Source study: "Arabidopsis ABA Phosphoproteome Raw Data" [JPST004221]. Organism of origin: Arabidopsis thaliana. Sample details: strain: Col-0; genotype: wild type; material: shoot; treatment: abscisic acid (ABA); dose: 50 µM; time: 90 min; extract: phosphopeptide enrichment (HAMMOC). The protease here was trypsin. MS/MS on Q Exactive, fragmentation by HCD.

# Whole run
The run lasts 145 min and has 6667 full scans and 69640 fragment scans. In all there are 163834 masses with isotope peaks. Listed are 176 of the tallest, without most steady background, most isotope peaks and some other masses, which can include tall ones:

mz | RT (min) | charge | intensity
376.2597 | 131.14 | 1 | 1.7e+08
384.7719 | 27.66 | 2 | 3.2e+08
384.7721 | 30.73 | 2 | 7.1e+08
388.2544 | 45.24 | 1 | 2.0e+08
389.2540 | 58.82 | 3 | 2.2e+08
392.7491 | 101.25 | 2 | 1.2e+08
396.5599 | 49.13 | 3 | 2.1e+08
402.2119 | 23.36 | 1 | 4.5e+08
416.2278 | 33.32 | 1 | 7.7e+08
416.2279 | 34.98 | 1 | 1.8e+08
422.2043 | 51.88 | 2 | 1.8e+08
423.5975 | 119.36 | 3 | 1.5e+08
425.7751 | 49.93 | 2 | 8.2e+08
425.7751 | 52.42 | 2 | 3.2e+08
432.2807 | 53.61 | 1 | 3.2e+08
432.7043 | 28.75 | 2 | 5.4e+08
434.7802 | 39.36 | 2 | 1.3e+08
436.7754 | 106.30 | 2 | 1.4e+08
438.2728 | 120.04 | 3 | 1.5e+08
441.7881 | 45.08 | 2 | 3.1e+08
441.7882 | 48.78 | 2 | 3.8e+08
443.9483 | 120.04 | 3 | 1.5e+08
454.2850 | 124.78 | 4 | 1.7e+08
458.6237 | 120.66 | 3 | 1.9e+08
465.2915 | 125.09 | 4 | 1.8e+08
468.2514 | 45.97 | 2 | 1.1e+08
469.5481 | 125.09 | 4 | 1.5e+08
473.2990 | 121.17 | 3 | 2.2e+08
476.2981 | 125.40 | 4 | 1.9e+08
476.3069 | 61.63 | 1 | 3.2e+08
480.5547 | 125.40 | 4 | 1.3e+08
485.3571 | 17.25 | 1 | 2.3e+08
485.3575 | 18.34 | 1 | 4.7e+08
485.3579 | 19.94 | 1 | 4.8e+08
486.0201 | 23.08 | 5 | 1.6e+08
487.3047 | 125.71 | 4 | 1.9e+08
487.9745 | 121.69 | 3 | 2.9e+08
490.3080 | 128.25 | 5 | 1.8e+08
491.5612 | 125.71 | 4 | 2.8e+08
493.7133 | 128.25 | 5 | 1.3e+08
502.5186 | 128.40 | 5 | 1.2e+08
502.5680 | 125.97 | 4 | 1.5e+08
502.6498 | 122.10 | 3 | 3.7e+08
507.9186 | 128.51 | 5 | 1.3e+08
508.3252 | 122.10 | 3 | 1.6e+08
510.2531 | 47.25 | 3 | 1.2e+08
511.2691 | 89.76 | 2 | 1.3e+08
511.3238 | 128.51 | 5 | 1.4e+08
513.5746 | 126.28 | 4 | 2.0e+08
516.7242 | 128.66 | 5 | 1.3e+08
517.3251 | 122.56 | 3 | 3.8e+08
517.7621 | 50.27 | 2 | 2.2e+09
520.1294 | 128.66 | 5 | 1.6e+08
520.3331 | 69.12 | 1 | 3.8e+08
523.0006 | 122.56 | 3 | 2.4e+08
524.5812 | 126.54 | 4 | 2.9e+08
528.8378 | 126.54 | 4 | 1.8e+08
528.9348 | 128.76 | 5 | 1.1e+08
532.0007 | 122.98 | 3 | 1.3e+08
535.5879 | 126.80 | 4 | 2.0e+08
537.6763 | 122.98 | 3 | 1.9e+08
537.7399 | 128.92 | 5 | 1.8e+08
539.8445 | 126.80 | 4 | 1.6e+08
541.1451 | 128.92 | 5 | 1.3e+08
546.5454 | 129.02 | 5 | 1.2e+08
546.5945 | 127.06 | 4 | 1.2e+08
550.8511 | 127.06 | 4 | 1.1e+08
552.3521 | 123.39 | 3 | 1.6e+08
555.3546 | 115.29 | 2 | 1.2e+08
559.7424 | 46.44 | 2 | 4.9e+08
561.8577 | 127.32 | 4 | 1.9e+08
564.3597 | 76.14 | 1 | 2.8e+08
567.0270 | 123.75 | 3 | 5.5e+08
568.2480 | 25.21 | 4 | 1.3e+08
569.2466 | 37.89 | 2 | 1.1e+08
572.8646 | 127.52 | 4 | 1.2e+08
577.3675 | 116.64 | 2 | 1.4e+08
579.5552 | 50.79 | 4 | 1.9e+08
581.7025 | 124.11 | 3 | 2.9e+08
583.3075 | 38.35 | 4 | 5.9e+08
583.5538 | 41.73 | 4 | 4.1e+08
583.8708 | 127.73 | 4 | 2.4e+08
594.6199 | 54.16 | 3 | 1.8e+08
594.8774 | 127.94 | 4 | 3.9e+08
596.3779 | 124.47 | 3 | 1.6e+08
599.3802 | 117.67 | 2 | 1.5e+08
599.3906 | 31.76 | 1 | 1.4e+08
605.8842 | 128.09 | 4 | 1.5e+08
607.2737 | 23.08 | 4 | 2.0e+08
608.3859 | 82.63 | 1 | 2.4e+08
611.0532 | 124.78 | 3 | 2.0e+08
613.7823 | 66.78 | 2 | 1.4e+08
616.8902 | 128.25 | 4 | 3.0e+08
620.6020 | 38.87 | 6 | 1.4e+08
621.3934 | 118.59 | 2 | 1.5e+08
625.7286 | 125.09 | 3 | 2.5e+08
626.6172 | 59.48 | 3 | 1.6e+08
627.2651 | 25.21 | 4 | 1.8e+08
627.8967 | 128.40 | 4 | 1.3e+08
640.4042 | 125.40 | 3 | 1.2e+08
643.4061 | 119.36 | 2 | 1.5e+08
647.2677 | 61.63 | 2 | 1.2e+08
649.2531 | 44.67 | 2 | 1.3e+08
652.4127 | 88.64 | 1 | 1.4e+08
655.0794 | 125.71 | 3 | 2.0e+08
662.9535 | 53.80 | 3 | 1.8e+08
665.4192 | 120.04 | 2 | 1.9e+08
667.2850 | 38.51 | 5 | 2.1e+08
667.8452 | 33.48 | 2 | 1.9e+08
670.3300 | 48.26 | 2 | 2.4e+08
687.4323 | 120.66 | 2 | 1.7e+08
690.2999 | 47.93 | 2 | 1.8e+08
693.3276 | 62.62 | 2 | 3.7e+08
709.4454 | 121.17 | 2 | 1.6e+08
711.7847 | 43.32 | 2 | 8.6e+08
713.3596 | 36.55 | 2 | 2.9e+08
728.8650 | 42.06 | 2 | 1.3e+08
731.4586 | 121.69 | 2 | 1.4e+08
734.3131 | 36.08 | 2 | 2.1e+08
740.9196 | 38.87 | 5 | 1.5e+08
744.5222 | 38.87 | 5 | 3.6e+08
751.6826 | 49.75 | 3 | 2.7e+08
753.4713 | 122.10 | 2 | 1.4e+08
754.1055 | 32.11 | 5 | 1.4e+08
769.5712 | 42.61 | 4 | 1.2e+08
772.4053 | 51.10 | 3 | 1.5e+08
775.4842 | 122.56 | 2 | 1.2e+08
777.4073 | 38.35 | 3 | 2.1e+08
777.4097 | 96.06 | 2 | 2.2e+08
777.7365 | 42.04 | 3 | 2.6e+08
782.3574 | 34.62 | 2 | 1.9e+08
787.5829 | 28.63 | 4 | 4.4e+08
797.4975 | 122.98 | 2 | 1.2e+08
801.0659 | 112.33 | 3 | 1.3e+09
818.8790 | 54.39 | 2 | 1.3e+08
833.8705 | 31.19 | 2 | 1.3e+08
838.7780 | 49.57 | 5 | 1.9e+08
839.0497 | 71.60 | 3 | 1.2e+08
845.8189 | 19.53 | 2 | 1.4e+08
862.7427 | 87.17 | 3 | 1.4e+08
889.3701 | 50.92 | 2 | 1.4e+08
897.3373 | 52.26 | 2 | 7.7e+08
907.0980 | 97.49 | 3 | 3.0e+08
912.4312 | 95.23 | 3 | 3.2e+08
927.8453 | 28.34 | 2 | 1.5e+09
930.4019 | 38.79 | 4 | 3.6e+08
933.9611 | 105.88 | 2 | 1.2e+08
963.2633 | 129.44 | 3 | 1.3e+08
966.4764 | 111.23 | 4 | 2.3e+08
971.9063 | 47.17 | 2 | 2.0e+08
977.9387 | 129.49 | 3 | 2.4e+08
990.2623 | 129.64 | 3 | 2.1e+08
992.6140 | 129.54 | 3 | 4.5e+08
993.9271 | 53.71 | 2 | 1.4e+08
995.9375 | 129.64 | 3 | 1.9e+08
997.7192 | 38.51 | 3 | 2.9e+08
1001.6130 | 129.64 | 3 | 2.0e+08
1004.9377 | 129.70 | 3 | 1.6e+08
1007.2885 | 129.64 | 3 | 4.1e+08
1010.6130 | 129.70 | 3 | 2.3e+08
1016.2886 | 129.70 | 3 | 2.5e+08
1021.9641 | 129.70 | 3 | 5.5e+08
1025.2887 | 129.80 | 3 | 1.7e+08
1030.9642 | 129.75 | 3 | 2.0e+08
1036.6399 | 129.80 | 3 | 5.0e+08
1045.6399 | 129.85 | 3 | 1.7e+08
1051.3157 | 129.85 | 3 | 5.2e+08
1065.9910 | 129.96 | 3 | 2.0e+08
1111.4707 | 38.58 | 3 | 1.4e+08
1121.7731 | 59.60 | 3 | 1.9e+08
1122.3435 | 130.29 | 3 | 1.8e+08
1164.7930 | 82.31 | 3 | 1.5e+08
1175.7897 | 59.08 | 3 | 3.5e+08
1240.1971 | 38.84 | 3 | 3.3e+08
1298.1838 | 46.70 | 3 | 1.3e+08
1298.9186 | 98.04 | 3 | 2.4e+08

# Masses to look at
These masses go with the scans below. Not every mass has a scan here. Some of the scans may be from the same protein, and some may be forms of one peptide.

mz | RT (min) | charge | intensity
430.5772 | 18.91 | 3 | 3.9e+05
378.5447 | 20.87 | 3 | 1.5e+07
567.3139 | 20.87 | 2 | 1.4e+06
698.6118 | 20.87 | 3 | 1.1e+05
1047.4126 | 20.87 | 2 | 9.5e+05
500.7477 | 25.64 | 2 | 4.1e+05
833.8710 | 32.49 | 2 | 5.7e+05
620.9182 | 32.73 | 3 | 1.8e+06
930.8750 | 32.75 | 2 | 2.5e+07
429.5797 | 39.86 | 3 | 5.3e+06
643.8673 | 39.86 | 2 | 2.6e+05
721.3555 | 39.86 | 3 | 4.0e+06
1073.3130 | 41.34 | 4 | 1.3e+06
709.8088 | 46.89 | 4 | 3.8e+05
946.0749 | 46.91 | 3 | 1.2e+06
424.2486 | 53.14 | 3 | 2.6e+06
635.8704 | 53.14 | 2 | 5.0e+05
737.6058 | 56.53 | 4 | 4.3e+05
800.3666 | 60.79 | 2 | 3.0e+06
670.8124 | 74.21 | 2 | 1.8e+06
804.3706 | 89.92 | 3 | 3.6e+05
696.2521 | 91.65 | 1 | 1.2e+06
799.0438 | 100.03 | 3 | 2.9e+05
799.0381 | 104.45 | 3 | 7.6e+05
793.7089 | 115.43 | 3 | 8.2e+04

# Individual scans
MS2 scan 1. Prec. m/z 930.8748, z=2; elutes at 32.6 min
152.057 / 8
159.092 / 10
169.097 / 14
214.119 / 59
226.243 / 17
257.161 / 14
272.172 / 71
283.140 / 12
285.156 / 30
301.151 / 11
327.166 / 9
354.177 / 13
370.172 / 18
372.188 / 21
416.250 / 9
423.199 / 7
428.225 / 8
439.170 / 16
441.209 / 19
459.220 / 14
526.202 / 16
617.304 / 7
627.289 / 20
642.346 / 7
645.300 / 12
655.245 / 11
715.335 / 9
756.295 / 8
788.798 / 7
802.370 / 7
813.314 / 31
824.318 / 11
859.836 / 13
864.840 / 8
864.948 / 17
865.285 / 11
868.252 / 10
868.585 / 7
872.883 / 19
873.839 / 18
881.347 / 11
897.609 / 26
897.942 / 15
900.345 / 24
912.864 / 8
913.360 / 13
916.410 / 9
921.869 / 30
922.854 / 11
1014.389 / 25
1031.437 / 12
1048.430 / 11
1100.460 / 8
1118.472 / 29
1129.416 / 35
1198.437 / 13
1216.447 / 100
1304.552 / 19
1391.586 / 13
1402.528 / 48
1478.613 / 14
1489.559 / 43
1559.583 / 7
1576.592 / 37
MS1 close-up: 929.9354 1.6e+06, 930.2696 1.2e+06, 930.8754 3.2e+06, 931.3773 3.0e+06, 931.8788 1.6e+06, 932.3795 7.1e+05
Peak annotations: y2 +PR = 272.172, y3 +S(ph) = 439.170, y4 +S = 526.202, y5 +E = 655.245, y6 +T = 756.295, y7 +G = 813.314, y8 +S = 900.345, y9 +N = 1014.389, y10 +D = 1129.416, y11 +S = 1216.447, y12 +W = 1402.528, y13 +S = 1489.559, y14 +S = 1576.592, y14++ = 788.798, y15++ +A = 824.318, y16++ +A = 859.836, b3 +AAA = 214.119, b4 +A = 285.156, b5 +S = 372.188, b6 +S = 459.220, b7 +W = 645.300, b11 = 1048.430, y4-H3PO4 = 428.225, y7-H3PO4 = 715.335, y8-H3PO4 = 802.370, y9-H3PO4 = 916.410, y10-H3PO4 = 1031.437, y11-H3PO4 = 1118.472, y11-H2O = 1198.437, y12-H3PO4 = 1304.552, y13-H3PO4 = 1391.586, y14-H3PO4 = 1478.613, b5-H2O = 354.177, b6-H2O = 441.209, b7-H2O = 627.289, a4 = 257.161, a7 = 617.304, precursor-H2O++ = 921.869, internal-AAAS = 301.151, imm. W = 159.092
Top hit: AAAASSWSDNSGTESS(ph)PR
P(correct): 0.98
Protein: Dynamin-2B (DRP2B, Q9LQ55)

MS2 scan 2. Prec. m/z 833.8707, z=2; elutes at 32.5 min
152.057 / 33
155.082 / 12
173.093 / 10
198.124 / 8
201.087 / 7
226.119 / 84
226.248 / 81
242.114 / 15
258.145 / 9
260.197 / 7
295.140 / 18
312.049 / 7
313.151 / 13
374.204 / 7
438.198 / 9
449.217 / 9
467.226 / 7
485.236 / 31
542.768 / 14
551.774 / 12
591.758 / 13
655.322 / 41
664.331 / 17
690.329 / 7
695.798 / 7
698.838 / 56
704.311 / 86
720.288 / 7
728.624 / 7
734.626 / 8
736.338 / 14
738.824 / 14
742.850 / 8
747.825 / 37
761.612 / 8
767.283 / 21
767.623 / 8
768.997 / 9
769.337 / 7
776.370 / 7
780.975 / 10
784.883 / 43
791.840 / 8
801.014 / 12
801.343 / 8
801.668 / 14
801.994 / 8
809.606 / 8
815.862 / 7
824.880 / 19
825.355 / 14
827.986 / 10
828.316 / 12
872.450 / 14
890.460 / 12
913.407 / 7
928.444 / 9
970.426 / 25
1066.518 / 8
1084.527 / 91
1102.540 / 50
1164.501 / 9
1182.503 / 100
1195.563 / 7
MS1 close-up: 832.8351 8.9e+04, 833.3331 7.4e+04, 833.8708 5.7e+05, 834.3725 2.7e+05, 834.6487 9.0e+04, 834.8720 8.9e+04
Peak annotations: y2 +LK = 260.197, y9 = 913.407, y10 +G = 970.426, y12 +PD = 1182.503, y12++ = 591.758, y14++ +PQ = 704.311, y15++ +S = 747.825, b2 +AT = 173.093, b5 +SPQ = 485.236, y10-H3PO4 = 872.450, y12-H3PO4 = 1084.527, y12-H2O = 1164.501, y12-H3PO4++ = 542.768, y14-H3PO4++ = 655.322, y14-NH3++ = 695.798, y15-H3PO4++ = 698.838, y15-H2O++ = 738.824, b2-H2O = 155.082, b3-H2O = 242.114, b5-H2O = 467.226, precursor-H3PO4++ = 784.883, precursor-NH3++ = 825.355, internal-PQ-CO = 198.124, internal-PQ = 226.119, internal-SPQ-H2O = 295.140, internal-SPQ = 313.151, internal-PQPD = 438.198
Top hit: ATSPQPDGPSSTGGS(ph)LK
P(correct): 0.50
Alternative assignments: ATSPQPDGPSS(ph)TGGSLK, 0.15; ATSPQPDGPSST(ph)GGSLK, 0.15; ATSPQPDGPS(ph)STGGSLK, 0.10
These differ only in where the modification sits.
Protein: Dynamin-2B (DRP2B, Q9LQ55)

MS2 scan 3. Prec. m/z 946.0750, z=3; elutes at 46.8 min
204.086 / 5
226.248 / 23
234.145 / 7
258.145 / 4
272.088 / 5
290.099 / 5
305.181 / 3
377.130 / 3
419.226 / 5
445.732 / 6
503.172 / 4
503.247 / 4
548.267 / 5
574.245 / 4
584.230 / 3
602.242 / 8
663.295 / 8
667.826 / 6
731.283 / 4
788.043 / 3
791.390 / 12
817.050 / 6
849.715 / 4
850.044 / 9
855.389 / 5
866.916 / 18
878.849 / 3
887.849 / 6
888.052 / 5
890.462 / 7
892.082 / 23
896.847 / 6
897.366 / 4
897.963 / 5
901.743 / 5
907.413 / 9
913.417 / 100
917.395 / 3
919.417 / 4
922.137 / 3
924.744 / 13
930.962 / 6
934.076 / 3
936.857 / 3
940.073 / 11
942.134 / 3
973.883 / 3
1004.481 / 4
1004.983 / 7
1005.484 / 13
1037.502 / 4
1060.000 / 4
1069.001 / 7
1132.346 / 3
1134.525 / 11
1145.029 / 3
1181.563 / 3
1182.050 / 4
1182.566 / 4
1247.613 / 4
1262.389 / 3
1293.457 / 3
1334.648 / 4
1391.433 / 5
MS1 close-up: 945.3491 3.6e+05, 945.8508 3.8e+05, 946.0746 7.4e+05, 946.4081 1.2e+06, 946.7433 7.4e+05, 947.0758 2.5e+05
Peak annotations: y2 +SK = 234.145, y3 +A = 305.181, y4 +N = 419.226, y5 +E = 548.267, y6 +D = 663.295, y7 +K = 791.390, y8 +V = 890.462, y8++ = 445.732, y9 +D = 1005.484, y9++ = 503.247, y10 +E = 1134.525, y11 +L = 1247.613, y12 +S = 1334.648, y12++ = 667.826, y16++ = 866.916, y17++ +K = 930.962, y18++ +M(ox) = 1004.481, y19++ +E = 1069.001, y23+++ = 849.715, y24+++ +D = 888.052, b3 +SSD = 290.099, b4 +S = 377.130, b18++ = 973.883, y19-H2O++ = 1060.000, y22-H3PO4++ = 1181.563, b3-H2O = 272.088, b6-H3PO4 = 503.172, b7-H3PO4 = 602.242, b8-H3PO4 = 731.283, precursor-H3PO4+++ = 913.417, precursor-CH4SO+++ = 924.744, precursor-H2O+++ = 940.073, y23+++ isotope = 850.044, y18++ isotope = 1004.983
Top hit: SSDSGS(ph)VEM(ox)KPTAESLEDVKDENASK
P(correct): 0.98
Protein: Protein SHORT ROOT IN SALT MEDIUM 1 (RSA1, F4IS91)

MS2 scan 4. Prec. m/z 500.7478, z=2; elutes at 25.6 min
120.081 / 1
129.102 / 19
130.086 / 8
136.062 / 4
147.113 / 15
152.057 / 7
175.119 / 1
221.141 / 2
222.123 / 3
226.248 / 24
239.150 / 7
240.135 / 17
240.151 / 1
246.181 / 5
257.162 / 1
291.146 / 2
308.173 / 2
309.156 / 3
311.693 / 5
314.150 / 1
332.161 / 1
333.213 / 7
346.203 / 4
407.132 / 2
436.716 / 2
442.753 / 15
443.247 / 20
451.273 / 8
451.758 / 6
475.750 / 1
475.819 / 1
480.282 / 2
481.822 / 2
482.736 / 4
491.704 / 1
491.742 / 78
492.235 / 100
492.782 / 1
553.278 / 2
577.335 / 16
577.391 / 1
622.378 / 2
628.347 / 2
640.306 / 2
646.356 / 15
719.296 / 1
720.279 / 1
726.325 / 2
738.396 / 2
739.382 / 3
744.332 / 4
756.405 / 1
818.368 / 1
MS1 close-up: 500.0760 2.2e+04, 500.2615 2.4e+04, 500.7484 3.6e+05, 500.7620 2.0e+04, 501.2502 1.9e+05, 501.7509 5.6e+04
Peak annotations: y1 +K = 147.113, y2 +V = 246.181, y3 +S = 333.213, y4 +F = 480.282, y5 +P = 577.335, y6 +S(ph) = 744.332, y7++ +K = 436.716, b2 +QK = 257.162, y1-H2O = 129.102, y1-NH3 = 130.086, y6-H3PO4 = 646.356, y6-H2O = 726.325, b2-H2O = 239.150, b2-NH3 = 240.135, b3-NH3 = 407.132, b7-H3PO4 = 756.405, precursor-H3PO4++ = 451.758, precursor-H2O++ = 491.742, precursor-NH3++ = 492.235, internal-PFS-H2O = 314.150, internal-PFS = 332.161, imm. F = 120.081, b2-H2O isotope = 240.151
Top hit: QKS(ph)PFSVK
P(correct): 0.99
Protein: Pyridoxal 5'-phosphate synthase subunit PDX1.1 (PDX11, O80448) (or a close relative)

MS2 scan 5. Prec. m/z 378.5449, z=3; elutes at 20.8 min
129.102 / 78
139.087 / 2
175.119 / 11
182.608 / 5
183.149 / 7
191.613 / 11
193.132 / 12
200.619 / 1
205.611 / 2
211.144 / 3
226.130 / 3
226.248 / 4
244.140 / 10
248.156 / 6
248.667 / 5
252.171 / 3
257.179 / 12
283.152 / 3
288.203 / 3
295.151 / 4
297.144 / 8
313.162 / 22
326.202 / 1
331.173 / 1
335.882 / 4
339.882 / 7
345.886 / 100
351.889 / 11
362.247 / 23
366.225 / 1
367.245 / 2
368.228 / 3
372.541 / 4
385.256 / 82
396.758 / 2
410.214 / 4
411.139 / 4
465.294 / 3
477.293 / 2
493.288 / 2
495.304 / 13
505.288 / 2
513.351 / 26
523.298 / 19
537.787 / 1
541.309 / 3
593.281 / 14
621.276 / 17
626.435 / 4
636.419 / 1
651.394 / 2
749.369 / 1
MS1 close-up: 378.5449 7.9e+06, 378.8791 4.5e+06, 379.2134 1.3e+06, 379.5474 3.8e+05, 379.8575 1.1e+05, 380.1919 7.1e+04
Peak annotations: y1 +R = 175.119, y2 +I = 288.203, y3 +P = 385.256, y3++ = 193.132, y4 +K = 513.351, y4++ = 257.179, y5 +I = 626.435, y6++ +P = 362.247, b2 +RS = 244.140, b3 +S(ph) = 411.139, b5 +PI = 621.276, b6 +K = 749.369, y3-H2O = 367.245, y3-NH3 = 368.228, y4-NH3++ = 248.667, y7-H3PO4++ = 396.758, b2-H2O = 226.130, b3-H3PO4 = 313.162, b4-H3PO4 = 410.214, b4-H3PO4++ = 205.611, b5-H3PO4 = 523.298, b6-H3PO4 = 651.394, b6-H3PO4++ = 326.202, a5 = 593.281, precursor-H3PO4+++ = 345.886, precursor-H2O+++ = 372.541, internal-PI-CO = 183.149, internal-PI = 211.144
Top hit: RSS(ph)PIKPIR
P(correct): 0.98
Protein: Protein SHORT ROOT IN SALT MEDIUM 1 (RSA1, F4IS91)

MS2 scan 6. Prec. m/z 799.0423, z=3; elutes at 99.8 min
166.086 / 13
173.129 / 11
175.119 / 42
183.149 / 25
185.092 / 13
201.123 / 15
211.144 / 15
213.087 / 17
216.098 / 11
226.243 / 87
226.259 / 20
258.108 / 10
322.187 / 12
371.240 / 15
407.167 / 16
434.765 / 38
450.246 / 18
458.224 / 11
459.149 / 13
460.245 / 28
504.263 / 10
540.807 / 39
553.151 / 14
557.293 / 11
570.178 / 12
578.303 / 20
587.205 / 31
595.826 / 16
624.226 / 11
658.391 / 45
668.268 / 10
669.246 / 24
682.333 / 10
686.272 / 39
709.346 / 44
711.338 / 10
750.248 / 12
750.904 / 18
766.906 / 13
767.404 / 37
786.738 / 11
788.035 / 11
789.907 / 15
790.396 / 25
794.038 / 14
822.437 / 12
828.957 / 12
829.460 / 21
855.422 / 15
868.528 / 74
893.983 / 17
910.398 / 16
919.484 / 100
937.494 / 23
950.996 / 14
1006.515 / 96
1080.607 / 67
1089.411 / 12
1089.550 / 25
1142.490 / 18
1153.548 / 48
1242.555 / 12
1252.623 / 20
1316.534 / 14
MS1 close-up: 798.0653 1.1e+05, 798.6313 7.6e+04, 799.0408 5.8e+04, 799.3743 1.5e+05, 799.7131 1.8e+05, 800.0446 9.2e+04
Peak annotations: y1 +R = 175.119, y2 +F = 322.187, y3 +Q = 450.246, y4 +Q = 578.303, y5 +M = 709.346, y6 +I = 822.437, y7 +P = 919.484, y7++ = 460.245, y8 +S = 1006.515, y9 +M(ox) = 1153.548, y10 +V = 1252.623, y14++ = 855.422, b4 = 459.149, b5 +Q = 587.205, b6 +V = 686.272, b11 = 1242.555, y9-CH4SO = 1089.550, y11-NH3++ = 682.333, b5-NH3 = 570.178, b6-H2O = 668.268, b6-NH3 = 669.246, internal-SLEQ = 458.224
Top hit: DDNNQVSLEQVM(ox)SPIMQQFR
P(correct): 0.99
Protein: Mitochondrial Rho GTPase 1 (MIRO1, Q8RXF8)

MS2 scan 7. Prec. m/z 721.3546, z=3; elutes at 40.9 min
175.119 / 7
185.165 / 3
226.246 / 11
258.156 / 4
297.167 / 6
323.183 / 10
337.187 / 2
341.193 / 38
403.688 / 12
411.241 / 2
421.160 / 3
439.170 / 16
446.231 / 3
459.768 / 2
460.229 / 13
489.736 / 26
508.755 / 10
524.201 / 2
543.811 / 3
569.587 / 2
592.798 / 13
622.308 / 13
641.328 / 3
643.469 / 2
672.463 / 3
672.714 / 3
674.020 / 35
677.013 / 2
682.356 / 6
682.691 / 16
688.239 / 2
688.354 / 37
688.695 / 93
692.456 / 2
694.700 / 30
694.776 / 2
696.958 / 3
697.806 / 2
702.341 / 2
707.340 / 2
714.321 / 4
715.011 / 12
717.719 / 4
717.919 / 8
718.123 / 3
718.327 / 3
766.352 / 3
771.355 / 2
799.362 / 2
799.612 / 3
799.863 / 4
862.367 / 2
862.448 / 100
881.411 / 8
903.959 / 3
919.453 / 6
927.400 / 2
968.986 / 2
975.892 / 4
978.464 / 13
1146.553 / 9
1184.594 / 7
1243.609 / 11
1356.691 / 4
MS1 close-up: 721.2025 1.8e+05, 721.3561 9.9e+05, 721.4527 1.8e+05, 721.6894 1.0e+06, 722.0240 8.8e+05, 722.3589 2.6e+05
Peak annotations: y1 +R = 175.119, y8 = 881.411, y9 +P = 978.464, y9++ = 489.736, y11 +PA = 1146.553, y12 +P = 1243.609, y12++ = 622.308, y13 +L = 1356.691, y16++ +PNR = 862.448, b2 +RT = 258.156, b3 +T(ph) = 439.170, b6++ +PNR = 403.688, b7 +L = 919.453, b7++ = 460.229, b8++ +P = 508.755, b10 +PA = 1184.594, b10++ = 592.798, b11++ +P = 641.328, y7-H2O = 766.352, y17-H3PO4++ = 903.959, b3-H3PO4 = 341.193, b3-H2O = 421.160, b7-H3PO4++ = 411.241, b8-H3PO4++ = 459.768, b10-H3PO4++ = 543.811, precursor-H3PO4+++ = 688.695
Top hit: RTT(ph)PNRLPPAPPQSGSSYR
P(correct): 0.90
Protein: Dynamin-2B (DRP2B, Q9LQ55)

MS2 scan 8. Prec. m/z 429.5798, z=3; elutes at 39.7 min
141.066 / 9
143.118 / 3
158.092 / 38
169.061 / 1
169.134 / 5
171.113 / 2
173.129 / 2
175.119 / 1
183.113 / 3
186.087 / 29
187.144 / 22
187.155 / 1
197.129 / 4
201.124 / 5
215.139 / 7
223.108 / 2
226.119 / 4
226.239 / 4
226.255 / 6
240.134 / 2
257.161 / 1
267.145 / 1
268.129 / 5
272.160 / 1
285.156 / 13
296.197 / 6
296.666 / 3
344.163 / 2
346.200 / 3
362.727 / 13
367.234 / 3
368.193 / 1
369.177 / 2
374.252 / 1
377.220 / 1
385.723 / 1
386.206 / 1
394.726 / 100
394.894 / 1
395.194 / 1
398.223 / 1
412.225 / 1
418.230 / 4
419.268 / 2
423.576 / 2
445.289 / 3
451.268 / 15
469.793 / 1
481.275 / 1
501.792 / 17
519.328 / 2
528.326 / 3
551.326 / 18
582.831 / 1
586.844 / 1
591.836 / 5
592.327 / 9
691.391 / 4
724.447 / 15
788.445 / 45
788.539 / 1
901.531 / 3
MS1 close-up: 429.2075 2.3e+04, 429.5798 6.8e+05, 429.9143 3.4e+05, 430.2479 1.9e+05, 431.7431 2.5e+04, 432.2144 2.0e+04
Peak annotations: y1 +R = 175.119, y3 +KA = 374.252, y4 +A = 445.289, y5 +M(ox) = 592.327, y5++ = 296.666, y6 +V = 691.391, y6++ = 346.200, y7 +P = 788.445, y7++ = 394.726, y8 +I = 901.531, y8++ = 451.268, y9++ +T = 501.792, y10++ +V = 551.326, y11++ +A = 586.844, b2 +NA = 186.087, b3 +V = 285.156, b4 +T = 386.206, y5-CH4SO = 528.326, y7-CH4SO = 724.447, y7-CH4SO++ = 362.727, y8-CH4SO++ = 419.268, y9-CH4SO++ = 469.793, y10-CH4SO++ = 519.328, b2-NH3 = 169.061, b3-H2O = 267.145, b3-NH3 = 268.129, b4-H2O = 368.193, b4-NH3 = 369.177, b5-H2O = 481.275, a2 = 158.092, a3 = 257.161, precursor-H2O+++ = 423.576, internal-AV-CO = 143.118, internal-PV-CO = 169.134, internal-AV = 171.113, internal-VT-CO = 173.129, internal-VT-H2O = 183.113, internal-TI-CO = 187.144, internal-PV = 197.129, internal-VT = 201.124, internal-TI = 215.139, internal-AVT = 272.160, internal-PVM(ox) = 344.163
Top hit: NAVTIPVM(ox)AKAR
P(correct): 0.99
Protein: Pyridoxal 5'-phosphate synthase subunit PDX1.1 (PDX11, O80448)

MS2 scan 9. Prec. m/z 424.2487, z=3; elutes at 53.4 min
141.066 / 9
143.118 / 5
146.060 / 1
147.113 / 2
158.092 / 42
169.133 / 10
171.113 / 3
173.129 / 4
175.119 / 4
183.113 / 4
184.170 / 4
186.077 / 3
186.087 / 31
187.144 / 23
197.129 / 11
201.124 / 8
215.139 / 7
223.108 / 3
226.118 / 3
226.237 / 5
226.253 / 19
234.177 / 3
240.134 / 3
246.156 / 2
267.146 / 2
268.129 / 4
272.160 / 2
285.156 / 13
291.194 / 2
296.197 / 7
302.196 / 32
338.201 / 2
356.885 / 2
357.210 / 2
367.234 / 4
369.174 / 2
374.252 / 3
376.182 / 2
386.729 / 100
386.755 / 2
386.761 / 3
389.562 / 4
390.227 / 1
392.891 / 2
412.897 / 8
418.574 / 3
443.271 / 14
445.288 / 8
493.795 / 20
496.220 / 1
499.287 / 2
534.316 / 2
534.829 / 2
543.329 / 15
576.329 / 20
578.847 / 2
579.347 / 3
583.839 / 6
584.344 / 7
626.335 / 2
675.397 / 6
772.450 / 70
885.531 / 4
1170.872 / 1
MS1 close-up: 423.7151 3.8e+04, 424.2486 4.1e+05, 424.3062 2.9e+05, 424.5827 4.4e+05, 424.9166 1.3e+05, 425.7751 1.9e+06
Against scan 8, this peptide measures about 15.99 Da lighter. Shared peaks include scan 8's b2, b3, y1, y3 and y4. Moved by the same mass, divided by the ion's charge: scan 8's y5 to 576.329, y6 to 675.397, y6++ to 338.201, y7 to 772.450, y7++ to 386.729.
Peak annotations: y1 +R = 175.119, y2 +A = 246.156, y3 +K = 374.252, y4 +A = 445.288, y5 +M = 576.329, y6 +V = 675.397, y6++ = 338.201, y7 +P = 772.450, y7++ = 386.729, y8 +I = 885.531, y8++ = 443.271, y9++ +T = 493.795, y10++ +V = 543.329, y11++ +A = 578.847, b2 +NA = 186.087, b3 +V = 285.156, b5 +TI = 499.287, b3-H2O = 267.146, b3-NH3 = 268.129, b4-NH3 = 369.174, a2 = 158.092, precursor-NH3+++ = 418.574, internal-AV-CO = 143.118, internal-PV-CO = 169.133, internal-AV = 171.113, internal-VT-CO = 173.129, internal-VT-H2O = 183.113, internal-TI-CO = 187.144, internal-PV = 197.129, internal-VT = 201.124, internal-TI = 215.139, internal-AVT = 272.160
Top hit: NAVTIPVMAKAR
P(correct): 0.99
Protein: Pyridoxal 5'-phosphate synthase subunit PDX1.1 (PDX11, O80448)

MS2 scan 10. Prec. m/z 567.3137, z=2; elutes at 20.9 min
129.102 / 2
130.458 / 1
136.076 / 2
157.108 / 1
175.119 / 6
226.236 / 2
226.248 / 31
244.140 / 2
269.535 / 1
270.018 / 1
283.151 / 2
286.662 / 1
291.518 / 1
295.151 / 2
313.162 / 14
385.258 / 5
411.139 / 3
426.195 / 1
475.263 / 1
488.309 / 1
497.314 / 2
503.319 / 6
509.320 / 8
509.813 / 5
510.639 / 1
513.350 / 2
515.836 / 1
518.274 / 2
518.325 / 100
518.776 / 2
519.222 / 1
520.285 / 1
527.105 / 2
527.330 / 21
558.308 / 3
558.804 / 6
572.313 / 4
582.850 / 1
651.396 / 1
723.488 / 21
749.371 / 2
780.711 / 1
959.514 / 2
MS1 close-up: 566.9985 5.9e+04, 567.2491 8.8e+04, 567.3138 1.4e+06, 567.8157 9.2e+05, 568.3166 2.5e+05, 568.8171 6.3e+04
Same neutral mass as scan 5, at another charge and at about the same time. The peaks in common include that scan's b2, b3, b6, y1, y3 and y4.
Peak annotations: y1 +R = 175.119, y3 +PI = 385.258, y4 +K = 513.350, y6 +PI = 723.488, b2 +RS = 244.140, b3 +S(ph) = 411.139, b6 +PIK = 749.371, b8 +PI = 959.514, y1-H2O = 157.108, b3-H3PO4 = 313.162, b6-H3PO4 = 651.396, precursor-H3PO4++ = 518.325, precursor-H2O++ = 558.308, precursor-NH3++ = 558.804
Top hit: RSS(ph)PIKPIR
P(correct): 0.98
Protein: Protein SHORT ROOT IN SALT MEDIUM 1 (RSA1, F4IS91)

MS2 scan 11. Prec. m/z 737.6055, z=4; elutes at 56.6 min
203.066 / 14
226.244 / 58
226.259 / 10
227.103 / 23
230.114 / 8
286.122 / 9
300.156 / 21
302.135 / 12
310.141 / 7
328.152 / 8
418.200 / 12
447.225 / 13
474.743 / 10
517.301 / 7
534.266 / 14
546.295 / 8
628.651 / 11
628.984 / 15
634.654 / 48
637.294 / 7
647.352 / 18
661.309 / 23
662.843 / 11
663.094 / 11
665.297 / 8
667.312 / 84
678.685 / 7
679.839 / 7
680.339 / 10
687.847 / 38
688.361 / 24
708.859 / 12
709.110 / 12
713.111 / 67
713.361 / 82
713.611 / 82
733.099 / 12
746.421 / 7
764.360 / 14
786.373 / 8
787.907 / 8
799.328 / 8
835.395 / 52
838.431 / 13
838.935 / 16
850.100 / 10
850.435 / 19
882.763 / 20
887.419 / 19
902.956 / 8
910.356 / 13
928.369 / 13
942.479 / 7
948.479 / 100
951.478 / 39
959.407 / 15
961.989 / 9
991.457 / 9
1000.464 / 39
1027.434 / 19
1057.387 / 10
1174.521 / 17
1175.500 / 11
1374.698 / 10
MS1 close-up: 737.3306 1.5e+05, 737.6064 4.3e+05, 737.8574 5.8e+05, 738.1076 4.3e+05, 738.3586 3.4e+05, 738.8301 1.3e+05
Peak annotations: y14++ = 786.373, y16++ +TT = 887.419, y18++ +PE = 1000.464, y18+++ = 667.312, y24+++ = 882.763, b2 +SD = 203.066, b3 +V = 302.135, b7 = 764.360, b8 +A = 835.395, b8++ = 418.200, b9 +I = 948.479, b9++ = 474.743, y13-H3PO4 = 1374.698, y13-H3PO4++ = 687.847, y15-H3PO4++ = 787.907, y16-H3PO4++ = 838.431, y17-H3PO4++ = 902.956, y18-H3PO4++ = 951.478, y18-H2O++ = 991.457, b13-H2O++ = 679.839, precursor-H3PO4++++ = 713.111, precursor-H2O++++ = 733.099, internal-PE = 227.103, internal-PET-H2O = 310.141, internal-PET = 328.152, internal-PEHVA = 534.266, internal-PEHVAI = 647.352, b13-H2O++ isotope = 680.339, precursor-H3PO4++++ isotope = 713.361, precursor-H3PO4++++ 2nd isotope = 713.611, y16-H3PO4++ isotope = 838.935
Top hit: SDVPEHVAIPETTVPKEESTGTSS(ph)NKK
P(correct): 0.25
Alternative assignments: SDVPEHVAIPETTVPKEESTGTS(ph)SNKK, 0.25; SDVPEHVAIPETTVPKEES(ph)TGTSSNKK, 0.20; SDVPEHVAIPETTVPKEESTGT(ph)SSNKK, 0.10; another sequence or form, 0.20
These differ only in where the modification sits.
Protein: Protein SHORT ROOT IN SALT MEDIUM 1 (RSA1, F4IS91), if the peptide is right

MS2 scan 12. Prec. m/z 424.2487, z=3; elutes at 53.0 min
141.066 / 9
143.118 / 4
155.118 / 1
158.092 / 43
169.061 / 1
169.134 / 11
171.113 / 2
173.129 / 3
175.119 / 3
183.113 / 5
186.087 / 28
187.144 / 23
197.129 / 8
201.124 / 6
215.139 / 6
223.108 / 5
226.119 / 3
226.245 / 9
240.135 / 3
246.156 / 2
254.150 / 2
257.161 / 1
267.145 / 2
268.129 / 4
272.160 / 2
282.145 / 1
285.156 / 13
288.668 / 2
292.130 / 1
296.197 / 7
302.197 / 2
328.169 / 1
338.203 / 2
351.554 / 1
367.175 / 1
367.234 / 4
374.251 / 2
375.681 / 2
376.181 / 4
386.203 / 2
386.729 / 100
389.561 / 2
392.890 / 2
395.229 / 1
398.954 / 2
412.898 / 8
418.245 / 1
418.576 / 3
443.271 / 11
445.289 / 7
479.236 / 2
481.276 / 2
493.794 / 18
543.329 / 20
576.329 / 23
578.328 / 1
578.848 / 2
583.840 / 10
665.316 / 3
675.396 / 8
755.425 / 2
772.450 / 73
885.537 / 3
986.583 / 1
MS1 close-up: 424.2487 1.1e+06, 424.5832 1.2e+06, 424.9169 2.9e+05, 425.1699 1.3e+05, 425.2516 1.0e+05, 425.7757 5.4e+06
The same precursor as scan 9 and at about the same time. The peaks in common include that scan's y6++, y7, y7++, y8, y8++, y9++, y10++ and y11++.
Peak annotations: y1 +R = 175.119, y2 +A = 246.156, y3 +K = 374.251, y4 +A = 445.289, y5 +M = 576.329, y5++ = 288.668, y6 +V = 675.396, y6++ = 338.203, y7 +P = 772.450, y7++ = 386.729, y8 +I = 885.537, y8++ = 443.271, y9 +T = 986.583, y9++ = 493.794, y10++ +V = 543.329, y11++ +A = 578.848, b2 +NA = 186.087, b3 +V = 285.156, b4 +T = 386.203, y7-NH3 = 755.425, b2-NH3 = 169.061, b3-H2O = 267.145, b3-NH3 = 268.129, b5-H2O = 481.276, b6-H2O = 578.328, a2 = 158.092, a3 = 257.161, precursor-H2O+++ = 418.245, precursor-NH3+++ = 418.576, internal-AV-CO = 143.118, internal-PV-CO = 169.134, internal-AV = 171.113, internal-VT-CO = 173.129, internal-VT-H2O = 183.113, internal-TI-CO = 187.144, internal-PV = 197.129, internal-VT = 201.124, internal-TI = 215.139, internal-AVT-H2O = 254.150, internal-AVT = 272.160, internal-PVM = 328.169
Top hit: NAVTIPVMAKAR
P(correct): 0.99
Protein: Pyridoxal 5'-phosphate synthase subunit PDX1.1 (PDX11, O80448)

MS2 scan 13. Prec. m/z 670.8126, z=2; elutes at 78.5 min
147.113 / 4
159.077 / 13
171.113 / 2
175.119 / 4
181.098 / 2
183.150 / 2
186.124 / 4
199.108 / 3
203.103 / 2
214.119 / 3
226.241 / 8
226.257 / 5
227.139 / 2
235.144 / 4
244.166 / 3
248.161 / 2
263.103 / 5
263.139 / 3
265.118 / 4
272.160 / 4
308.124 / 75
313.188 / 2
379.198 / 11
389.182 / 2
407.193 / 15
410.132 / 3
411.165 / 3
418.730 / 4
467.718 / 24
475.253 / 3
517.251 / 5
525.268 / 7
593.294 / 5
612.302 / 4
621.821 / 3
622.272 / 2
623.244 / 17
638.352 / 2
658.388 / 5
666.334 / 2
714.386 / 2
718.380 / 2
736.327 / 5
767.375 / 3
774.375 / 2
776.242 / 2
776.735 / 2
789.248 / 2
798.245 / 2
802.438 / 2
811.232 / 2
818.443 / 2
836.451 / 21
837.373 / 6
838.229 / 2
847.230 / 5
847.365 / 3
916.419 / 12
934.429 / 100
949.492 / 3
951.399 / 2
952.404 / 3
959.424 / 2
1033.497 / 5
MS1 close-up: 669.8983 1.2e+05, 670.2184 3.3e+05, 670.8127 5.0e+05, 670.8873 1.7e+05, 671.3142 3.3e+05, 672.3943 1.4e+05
Peak annotations: y1 +K = 147.113, y2 +P = 244.166, y3 +S(ph) = 411.165, y5 +PD = 623.244, y6 +L = 736.327, y7 +T = 837.373, y8 +P = 934.429, y8++ = 467.718, y9 +V = 1033.497, y9++ = 517.251, b3 +SGY = 308.124, b4 +V = 407.193, b7 +PTL = 718.380, y2-NH3 = 227.139, y3-H3PO4 = 313.188, y5-H3PO4 = 525.268, y6-H3PO4 = 638.352, y8-H3PO4 = 836.451, y8-H2O = 916.419, y8-H3PO4++ = 418.730, b4-H2O = 389.182, a4 = 379.198, precursor-H3PO4++ = 621.821, internal-PT-CO = 171.113, internal-PT-H2O = 181.098, internal-PT = 199.108, internal-YV-CO = 235.144, internal-YV = 263.139
Top hit: SGYVPTLPDS(ph)PK
P(correct): 0.99
Protein: Protein SHORT ROOT IN SALT MEDIUM 1 (RSA1, F4IS91)

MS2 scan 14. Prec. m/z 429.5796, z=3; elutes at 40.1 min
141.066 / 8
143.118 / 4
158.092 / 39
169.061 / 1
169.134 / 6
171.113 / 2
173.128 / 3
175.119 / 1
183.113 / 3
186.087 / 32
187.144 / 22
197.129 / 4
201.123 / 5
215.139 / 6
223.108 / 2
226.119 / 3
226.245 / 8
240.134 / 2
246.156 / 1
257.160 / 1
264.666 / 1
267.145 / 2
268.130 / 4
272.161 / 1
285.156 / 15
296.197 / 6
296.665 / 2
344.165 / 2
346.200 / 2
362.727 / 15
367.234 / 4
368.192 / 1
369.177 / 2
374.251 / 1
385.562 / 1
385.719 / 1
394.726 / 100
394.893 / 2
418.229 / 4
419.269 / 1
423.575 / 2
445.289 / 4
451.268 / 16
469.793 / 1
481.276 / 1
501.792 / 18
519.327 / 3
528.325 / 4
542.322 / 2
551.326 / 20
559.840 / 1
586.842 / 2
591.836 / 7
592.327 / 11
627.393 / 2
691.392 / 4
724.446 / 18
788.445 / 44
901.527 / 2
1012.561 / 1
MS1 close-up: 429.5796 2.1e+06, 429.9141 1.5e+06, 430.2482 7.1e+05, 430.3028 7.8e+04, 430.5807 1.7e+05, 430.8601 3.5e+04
The same precursor as scan 8 and at about the same time. The peaks in common include scan 8's y6++, y7, y7++, y8, y8++, y9++, y10++ and y11++.
Peak annotations: y1 +R = 175.119, y2 +A = 246.156, y3 +K = 374.251, y4 +A = 445.289, y5 +M(ox) = 592.327, y5++ = 296.665, y6 +V = 691.392, y6++ = 346.200, y7 +P = 788.445, y7++ = 394.726, y8 +I = 901.527, y8++ = 451.268, y9++ +T = 501.792, y10++ +V = 551.326, y11++ +A = 586.842, b2 +NA = 186.087, b3 +V = 285.156, y5-CH4SO = 528.325, y5-CH4SO++ = 264.666, y6-CH4SO = 627.393, y7-CH4SO = 724.446, y7-CH4SO++ = 362.727, y8-CH4SO++ = 419.269, y9-CH4SO++ = 469.793, y10-CH4SO++ = 519.327, y10-H2O++ = 542.322, b2-NH3 = 169.061, b3-H2O = 267.145, b3-NH3 = 268.130, b4-H2O = 368.192, b4-NH3 = 369.177, b5-H2O = 481.276, a2 = 158.092, a3 = 257.160, precursor-H2O+++ = 423.575, internal-AV-CO = 143.118, internal-PV-CO = 169.134, internal-AV = 171.113, internal-VT-CO = 173.128, internal-VT-H2O = 183.113, internal-TI-CO = 187.144, internal-PV = 197.129, internal-VT = 201.123, internal-TI = 215.139, internal-AVT = 272.161, internal-PVM(ox) = 344.165
Top hit: NAVTIPVM(ox)AKAR
P(correct): 0.99
Protein: Pyridoxal 5'-phosphate synthase subunit PDX1.1 (PDX11, O80448)

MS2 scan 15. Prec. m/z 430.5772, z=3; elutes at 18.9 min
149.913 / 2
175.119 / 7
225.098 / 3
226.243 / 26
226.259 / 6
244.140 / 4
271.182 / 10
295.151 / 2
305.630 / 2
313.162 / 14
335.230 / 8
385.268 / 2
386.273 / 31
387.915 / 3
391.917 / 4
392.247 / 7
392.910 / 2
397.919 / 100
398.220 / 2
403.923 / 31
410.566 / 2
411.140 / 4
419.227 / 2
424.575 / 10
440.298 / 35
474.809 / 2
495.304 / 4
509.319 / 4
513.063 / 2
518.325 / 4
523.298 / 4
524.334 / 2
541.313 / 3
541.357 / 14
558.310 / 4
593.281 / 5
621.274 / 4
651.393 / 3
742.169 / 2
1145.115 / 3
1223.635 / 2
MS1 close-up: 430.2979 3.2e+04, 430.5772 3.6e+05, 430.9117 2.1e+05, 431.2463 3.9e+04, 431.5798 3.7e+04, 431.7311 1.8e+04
Against scan 5, this peptide measures about 156.10 Da heavier. The peaks in common include that scan's b2, b3, b5 and y1. Shifted by that mass, divided by the ion's charge: scan 5's y3 to 541.357 (y4 here), y3++ to 271.182 (y4++ here), y4++ to 335.230 (y5++ here), y6++ to 440.298 (y7++ here).
Peak annotations: y1 +R = 175.119, y4 +PIR = 541.357, y4++ = 271.182, y5++ +K = 335.230, y7++ +PI = 440.298, b2 +RS = 244.140, b3 +S(ph) = 411.140, b5 +PI = 621.274, b9++ = 558.310, y4-NH3 = 524.334, y8-H3PO4++ = 474.809, y9-H3PO4++ = 518.325, b3-H3PO4 = 313.162, b5-H3PO4 = 523.298, b6-H3PO4 = 651.393, b9-H3PO4++ = 509.319, a5 = 593.281, precursor-H3PO4+++ = 397.919, precursor-H2O+++ = 424.575
Top hit: RSS(ph)PIKPIRR
P(correct): 0.99
Protein: Protein SHORT ROOT IN SALT MEDIUM 1 (RSA1, F4IS91)

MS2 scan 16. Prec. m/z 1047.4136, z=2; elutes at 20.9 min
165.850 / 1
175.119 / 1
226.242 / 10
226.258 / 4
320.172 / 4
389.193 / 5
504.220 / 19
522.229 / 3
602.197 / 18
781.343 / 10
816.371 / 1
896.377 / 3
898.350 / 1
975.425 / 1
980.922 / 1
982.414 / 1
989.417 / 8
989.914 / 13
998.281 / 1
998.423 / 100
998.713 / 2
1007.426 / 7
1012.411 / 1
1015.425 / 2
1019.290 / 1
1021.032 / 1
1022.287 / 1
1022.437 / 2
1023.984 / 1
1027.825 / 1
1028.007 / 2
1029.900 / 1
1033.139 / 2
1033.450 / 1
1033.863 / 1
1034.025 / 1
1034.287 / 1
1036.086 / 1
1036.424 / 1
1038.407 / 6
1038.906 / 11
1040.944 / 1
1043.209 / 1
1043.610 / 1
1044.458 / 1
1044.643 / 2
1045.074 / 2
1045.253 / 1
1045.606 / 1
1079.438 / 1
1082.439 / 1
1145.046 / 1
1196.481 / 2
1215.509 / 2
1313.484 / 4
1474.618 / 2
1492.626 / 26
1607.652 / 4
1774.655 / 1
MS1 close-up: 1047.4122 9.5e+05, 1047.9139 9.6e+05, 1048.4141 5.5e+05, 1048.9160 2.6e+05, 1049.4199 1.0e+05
Peak annotations: y1 +R = 175.119, y9 = 781.343, y10 +D = 896.377, y12 +GE = 1082.439, y13 +N = 1196.481, y16 +PAQ = 1492.626, y17 +D = 1607.652, y18 +S(ph) = 1774.655, b2 +RY = 320.172, b4 +S(ph)D = 602.197, b7 +PAQ = 898.350, b11 = 1313.484, y16-H2O = 1474.618, b3-H3PO4 = 389.193, b4-H3PO4 = 504.220, b11-H3PO4 = 1215.509, precursor-H3PO4++ = 998.423, precursor-H2O++ = 1038.407, precursor-NH3++ = 1038.906
Top hit: RYS(ph)DPAQNGEDSSGSGGSSR
P(correct): 0.90
Protein: Dynamin-2B (DRP2B, Q9LQ55)

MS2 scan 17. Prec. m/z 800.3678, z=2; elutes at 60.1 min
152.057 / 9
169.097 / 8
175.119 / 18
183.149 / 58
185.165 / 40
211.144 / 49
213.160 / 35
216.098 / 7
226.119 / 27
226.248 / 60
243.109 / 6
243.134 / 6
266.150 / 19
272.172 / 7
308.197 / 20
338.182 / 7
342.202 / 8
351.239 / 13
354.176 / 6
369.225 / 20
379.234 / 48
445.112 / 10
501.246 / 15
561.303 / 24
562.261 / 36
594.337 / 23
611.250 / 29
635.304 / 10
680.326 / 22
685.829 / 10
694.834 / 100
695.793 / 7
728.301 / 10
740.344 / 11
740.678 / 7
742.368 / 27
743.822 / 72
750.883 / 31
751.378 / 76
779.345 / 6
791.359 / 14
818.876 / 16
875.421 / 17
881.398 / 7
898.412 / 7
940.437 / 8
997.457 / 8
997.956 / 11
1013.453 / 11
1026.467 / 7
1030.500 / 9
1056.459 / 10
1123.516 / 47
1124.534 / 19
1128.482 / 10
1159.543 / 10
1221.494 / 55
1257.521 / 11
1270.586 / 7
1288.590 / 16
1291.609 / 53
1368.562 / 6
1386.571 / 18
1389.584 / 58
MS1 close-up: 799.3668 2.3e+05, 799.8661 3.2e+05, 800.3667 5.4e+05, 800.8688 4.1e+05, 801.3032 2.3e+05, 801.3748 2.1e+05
Peak annotations: y2 +RY = 338.182, y3 +Y = 501.246, y10 = 1221.494, y10++ = 611.250, y12 +PA = 1389.584, y13++ +P = 743.822, b2 +LP = 211.144, b3 +P = 308.197, b4 +A = 379.234, y9-H3PO4 = 1026.467, y10-H3PO4 = 1123.516, y10-H3PO4++ = 562.261, y12-H3PO4 = 1291.609, y13-H3PO4++ = 694.834, a2 = 183.149, a4 = 351.239, precursor-H3PO4++ = 751.378, precursor-H2O++ = 791.359, internal-PA = 169.097, internal-PQ = 226.119, internal-PPA = 266.150
Top hit: LPPAPPQS(ph)GSSYRY
P(correct): 0.35
Alternative assignments: LPPAPPQSGS(ph)SYRY, 0.35; LPPAPPQSGSS(ph)YRY, 0.30
These differ only in where the modification sits.
Protein: Dynamin-2B (DRP2B, Q9LQ55)

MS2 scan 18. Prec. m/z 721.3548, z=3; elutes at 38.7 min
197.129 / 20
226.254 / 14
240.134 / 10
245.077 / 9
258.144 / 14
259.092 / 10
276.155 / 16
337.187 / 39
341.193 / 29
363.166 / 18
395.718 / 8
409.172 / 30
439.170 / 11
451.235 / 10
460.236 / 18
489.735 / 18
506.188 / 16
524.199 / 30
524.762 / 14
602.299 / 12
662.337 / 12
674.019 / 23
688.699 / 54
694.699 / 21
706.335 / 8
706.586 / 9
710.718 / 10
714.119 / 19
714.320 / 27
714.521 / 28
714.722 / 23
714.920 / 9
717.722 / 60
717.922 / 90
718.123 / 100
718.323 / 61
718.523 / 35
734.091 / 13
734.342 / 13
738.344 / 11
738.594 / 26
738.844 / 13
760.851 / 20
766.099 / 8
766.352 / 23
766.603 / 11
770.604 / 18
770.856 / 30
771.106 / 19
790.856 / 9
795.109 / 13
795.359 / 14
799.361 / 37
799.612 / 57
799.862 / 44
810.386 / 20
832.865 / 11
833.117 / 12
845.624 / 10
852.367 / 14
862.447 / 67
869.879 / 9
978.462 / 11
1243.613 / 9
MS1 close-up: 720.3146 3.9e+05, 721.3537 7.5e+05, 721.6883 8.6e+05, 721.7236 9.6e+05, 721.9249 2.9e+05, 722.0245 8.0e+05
Same precursor as scan 7, but 2 min earlier. Shared peaks include that scan's b3, b7++, y9, y9++, y12 and y16++.
Peak annotations: y9 = 978.462, y9++ = 489.735, y12 +PPA = 1243.613, y16++ = 862.447, b3 +RTT(ph) = 439.170, b7++ = 460.236, y7-H2O = 766.352, b3-H3PO4 = 341.193, precursor-H3PO4+++ = 688.699
Top hit: RTT(ph)PNRLPPAPPQSGSSYR
P(correct): 0.55
Alternative assignments: RT(ph)TPNRLPPAPPQSGSSYR, 0.05; another sequence or form, 0.40
These differ only in where the modification sits.
Protein: Dynamin-2B (DRP2B, Q9LQ55), if the peptide is right

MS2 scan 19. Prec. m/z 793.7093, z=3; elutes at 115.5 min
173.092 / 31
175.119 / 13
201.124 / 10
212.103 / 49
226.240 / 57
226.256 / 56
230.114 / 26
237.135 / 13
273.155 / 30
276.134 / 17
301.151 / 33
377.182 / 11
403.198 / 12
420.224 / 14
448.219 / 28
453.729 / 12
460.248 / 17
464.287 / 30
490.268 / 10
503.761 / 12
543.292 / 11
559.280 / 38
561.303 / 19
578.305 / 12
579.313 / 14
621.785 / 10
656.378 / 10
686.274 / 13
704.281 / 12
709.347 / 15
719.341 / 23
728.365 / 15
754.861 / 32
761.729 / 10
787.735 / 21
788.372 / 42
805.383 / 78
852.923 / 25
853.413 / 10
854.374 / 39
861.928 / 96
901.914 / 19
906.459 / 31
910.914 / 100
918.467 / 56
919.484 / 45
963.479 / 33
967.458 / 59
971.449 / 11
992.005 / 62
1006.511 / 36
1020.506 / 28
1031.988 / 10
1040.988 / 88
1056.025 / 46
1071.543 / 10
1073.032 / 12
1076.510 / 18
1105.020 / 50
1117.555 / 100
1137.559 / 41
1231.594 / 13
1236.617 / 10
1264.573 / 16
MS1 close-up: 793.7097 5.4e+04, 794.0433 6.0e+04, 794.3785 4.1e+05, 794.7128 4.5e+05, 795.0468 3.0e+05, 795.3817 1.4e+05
Compared with scan 6, the neutral mass is about 16.00 Da lighter. Shared peaks include scan 6's b6, y1, y4, y5, y7, y7++ and y8. Moved by the same mass: that scan's y9 to 1137.559, y10 to 1236.617.
Peak annotations: y1 +R = 175.119, y4 +QQF = 578.305, y5 +M = 709.347, y7 +PI = 919.484, y7++ = 460.248, y8 +S = 1006.511, y8++ = 503.761, y9 +M = 1137.559, y10 +V = 1236.617, b6 = 686.274
Top hit: DDNNQVSLEQVMSPIMQQFR
P(correct): 0.90
Protein: Mitochondrial Rho GTPase 1 (MIRO1, Q8RXF8)

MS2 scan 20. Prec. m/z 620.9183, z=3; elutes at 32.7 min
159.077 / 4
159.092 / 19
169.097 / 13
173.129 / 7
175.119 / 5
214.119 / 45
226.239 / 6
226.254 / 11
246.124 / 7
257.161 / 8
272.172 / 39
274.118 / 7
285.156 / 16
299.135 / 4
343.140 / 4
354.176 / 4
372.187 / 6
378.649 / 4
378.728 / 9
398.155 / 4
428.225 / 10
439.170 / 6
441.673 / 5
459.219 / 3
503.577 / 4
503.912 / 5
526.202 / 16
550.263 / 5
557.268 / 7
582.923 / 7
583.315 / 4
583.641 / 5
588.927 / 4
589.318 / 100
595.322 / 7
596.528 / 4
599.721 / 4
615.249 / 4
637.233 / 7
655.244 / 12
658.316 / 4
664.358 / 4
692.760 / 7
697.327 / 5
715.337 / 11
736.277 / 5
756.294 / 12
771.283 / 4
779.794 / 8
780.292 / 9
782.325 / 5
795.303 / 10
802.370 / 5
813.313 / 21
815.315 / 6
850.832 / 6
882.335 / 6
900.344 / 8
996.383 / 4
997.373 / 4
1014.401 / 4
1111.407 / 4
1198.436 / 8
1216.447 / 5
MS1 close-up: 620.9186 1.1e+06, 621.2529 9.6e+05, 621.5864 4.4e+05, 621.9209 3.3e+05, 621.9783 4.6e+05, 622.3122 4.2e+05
The same neutral mass as scan 1, in a different charge state and at about the same time. Recurring here: that scan's y2, y3, y4, y5, y6, y7, y8 and y11.
Peak annotations: y1 +R = 175.119, y2 +P = 272.172, y3 +S(ph) = 439.170, y4 +S = 526.202, y5 +E = 655.244, y6 +T = 756.294, y6++ = 378.649, y7 +G = 813.313, y8 +S = 900.344, y11 +SDN = 1216.447, b3 +AAA = 214.119, b4 +A = 285.156, b5 +S = 372.187, b6 +S = 459.219, y4-H3PO4 = 428.225, y5-H3PO4 = 557.268, y5-H2O = 637.233, y6-H3PO4 = 658.316, y7-H3PO4 = 715.337, y7-H2O = 795.303, y7-H2O++ = 398.155, y8-H3PO4 = 802.370, y8-H2O = 882.335, y8-H2O++ = 441.673, y9-H2O = 996.383, y10-H2O = 1111.407, y11-H2O = 1198.436, y11-H2O++ = 599.721, y12-H2O++ = 692.760, y13-H2O++ = 736.277, y14-H2O++ = 779.794, y14-NH3++ = 780.292, y15-H2O++ = 815.315, y16-H2O++ = 850.832, b5-H2O = 354.176, a4 = 257.161, internal-AS = 159.077, internal-SW-CO = 246.124, internal-SW = 274.118, imm. W = 159.092
Top hit: AAAASSWSDNSGTESS(ph)PR
P(correct): 0.99
Protein: Dynamin-2B (DRP2B, Q9LQ55)

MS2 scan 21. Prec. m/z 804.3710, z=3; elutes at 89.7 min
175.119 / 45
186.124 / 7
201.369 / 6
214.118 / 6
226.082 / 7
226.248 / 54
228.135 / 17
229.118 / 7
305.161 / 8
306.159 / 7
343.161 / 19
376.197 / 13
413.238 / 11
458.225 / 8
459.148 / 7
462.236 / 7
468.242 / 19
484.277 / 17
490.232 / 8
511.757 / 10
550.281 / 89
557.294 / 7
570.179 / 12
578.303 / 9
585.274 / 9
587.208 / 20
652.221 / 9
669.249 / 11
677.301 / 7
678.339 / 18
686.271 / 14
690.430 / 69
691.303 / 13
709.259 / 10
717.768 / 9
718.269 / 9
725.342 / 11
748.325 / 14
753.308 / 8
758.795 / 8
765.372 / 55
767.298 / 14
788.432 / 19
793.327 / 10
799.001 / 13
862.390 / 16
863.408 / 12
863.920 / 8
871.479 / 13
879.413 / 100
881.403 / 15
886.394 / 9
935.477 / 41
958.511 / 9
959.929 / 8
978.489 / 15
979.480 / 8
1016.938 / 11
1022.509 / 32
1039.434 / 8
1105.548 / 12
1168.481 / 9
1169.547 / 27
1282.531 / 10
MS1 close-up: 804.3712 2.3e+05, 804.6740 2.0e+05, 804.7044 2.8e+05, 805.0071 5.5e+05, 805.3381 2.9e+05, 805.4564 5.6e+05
Against scan 6, the neutral mass is about 15.99 Da heavier. Recurring here: scan 6's b4, b5, b6, y1 and y4. Moved by the same mass, divided by the ion's charge: that scan's y5 to 725.342, y7 to 935.477, y7++ to 468.242, y8 to 1022.509, y9 to 1169.547.
Peak annotations: y1 +R = 175.119, y4 +QQF = 578.303, y5 +M(ox) = 725.342, y7 +PI = 935.477, y7++ = 468.242, y8 +S = 1022.509, y8++ = 511.757, y9 +M(ox) = 1169.547, y9++ = 585.274, y14++ = 863.408, b4 = 459.148, b5 +Q = 587.208, b6 +V = 686.271, b8 +SL = 886.394, y2-NH3 = 305.161, y7-CH4SO = 871.479, y8-CH4SO = 958.511, y9-CH4SO = 1105.548, b5-NH3 = 570.179, b6-NH3 = 669.249, internal-SLEQ = 458.225
Top hit: DDNNQVSLEQVM(ox)SPIM(ox)QQFR
P(correct): 0.99
Protein: Mitochondrial Rho GTPase 1 (MIRO1, Q8RXF8)

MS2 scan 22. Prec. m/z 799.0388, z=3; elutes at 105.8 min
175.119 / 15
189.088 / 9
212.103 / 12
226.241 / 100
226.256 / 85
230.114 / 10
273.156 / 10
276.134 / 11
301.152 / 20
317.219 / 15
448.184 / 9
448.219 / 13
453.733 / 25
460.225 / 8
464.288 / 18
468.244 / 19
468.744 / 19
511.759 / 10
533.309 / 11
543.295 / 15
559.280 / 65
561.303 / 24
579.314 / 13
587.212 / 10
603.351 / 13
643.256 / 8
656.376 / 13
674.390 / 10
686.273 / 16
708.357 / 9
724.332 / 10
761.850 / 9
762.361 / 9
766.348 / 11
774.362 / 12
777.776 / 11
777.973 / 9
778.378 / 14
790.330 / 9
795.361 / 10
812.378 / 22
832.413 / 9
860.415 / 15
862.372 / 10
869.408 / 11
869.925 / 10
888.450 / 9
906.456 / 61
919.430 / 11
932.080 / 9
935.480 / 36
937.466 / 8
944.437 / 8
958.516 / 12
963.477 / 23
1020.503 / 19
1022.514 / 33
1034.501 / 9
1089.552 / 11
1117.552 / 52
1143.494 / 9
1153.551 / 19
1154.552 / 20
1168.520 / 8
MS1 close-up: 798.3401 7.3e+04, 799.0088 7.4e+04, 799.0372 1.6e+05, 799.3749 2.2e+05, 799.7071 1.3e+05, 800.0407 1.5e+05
The same precursor as scan 6, but 6 min later. A modification may sit on another residue here, which would move the fragments between the two sites. Shared peaks include that scan's b5, b6, y1 and y9.
Peak annotations: y1 +R = 175.119, y7 = 935.480, y7++ = 468.244, y8 +S = 1022.514, y8++ = 511.759, y9 +M = 1153.551, b5 = 587.212, b6 +V = 686.273, b10 = 1143.494, y8-CH4SO = 958.516, y9-CH4SO = 1089.552, y7++ isotope = 468.744, y9 isotope = 1154.552
Top hit: DDNNQVSLEQVMSPIM(ox)QQFR
P(correct): 0.90
Protein: Mitochondrial Rho GTPase 1 (MIRO1, Q8RXF8)

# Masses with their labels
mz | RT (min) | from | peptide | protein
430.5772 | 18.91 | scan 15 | RSS(ph)PIKPIRR | RSA1
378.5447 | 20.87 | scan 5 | RSS(ph)PIKPIR | RSA1
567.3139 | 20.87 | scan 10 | RSS(ph)PIKPIR | RSA1
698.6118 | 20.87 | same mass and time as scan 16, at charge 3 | RYS(ph)DPAQNGEDSSGSGGSSR | DRP2B
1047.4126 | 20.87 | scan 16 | RYS(ph)DPAQNGEDSSGSGGSSR | DRP2B
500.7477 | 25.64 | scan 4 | QKS(ph)PFSVK | PDX11 (or a close relative)
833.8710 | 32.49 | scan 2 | ATSPQPDGPSSTGGS(ph)LK (site uncertain) | DRP2B
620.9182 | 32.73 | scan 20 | AAAASSWSDNSGTESS(ph)PR | DRP2B
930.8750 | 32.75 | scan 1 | AAAASSWSDNSGTESS(ph)PR | DRP2B
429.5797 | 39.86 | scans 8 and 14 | NAVTIPVM(ox)AKAR | PDX11
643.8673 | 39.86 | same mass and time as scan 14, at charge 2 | NAVTIPVM(ox)AKAR | PDX11
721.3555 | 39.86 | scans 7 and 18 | RTT(ph)PNRLPPAPPQSGSSYR | DRP2B
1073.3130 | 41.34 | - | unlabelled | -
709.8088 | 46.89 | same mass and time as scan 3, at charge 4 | SSDSGS(ph)VEM(ox)KPTAESLEDVKDENASK | RSA1
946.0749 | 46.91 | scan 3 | SSDSGS(ph)VEM(ox)KPTAESLEDVKDENASK | RSA1
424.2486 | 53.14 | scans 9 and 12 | NAVTIPVMAKAR | PDX11
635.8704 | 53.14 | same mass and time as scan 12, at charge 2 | NAVTIPVMAKAR | PDX11
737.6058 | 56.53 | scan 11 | SDVPEHVAIPETTVPKEESTGTSS(ph)NKK (only a guess) | RSA1, if the peptide is right
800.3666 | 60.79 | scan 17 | LPPAPPQS(ph)GSSYRY (site uncertain) | DRP2B
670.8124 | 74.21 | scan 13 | SGYVPTLPDS(ph)PK | RSA1
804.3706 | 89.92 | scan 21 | DDNNQVSLEQVM(ox)SPIM(ox)QQFR | MIRO1
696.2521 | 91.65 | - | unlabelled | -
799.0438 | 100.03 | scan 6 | DDNNQVSLEQVM(ox)SPIMQQFR | MIRO1
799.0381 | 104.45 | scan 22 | DDNNQVSLEQVMSPIM(ox)QQFR | MIRO1
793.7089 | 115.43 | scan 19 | DDNNQVSLEQVMSPIMQQFR | MIRO1

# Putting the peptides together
- Scans 1, 2, 7, 16, 17 and 20: 5 peptides of Dynamin-2B (DRP2B, Q9LQ55). These scans cover residues 531-547, 829-846 and 881-920 of its 920 residues. Scan 18 may belong here too.
- Scans 3, 5, 10, 13 and 15: 4 peptides of Protein SHORT ROOT IN SALT MEDIUM 1 (RSA1, F4IS91). These scans cover residues 113-124, 472-481 and 871-896 of its 1340 residues. Scan 11 may belong here too.
- Scans 4, 8, 9, 12 and 14: 2 peptides of Pyridoxal 5'-phosphate synthase subunit PDX1.1 (PDX11, O80448). These scans cover residues 20-27 and 89-100 of its 309 residues. 1 of the peptides could also come from a close relative.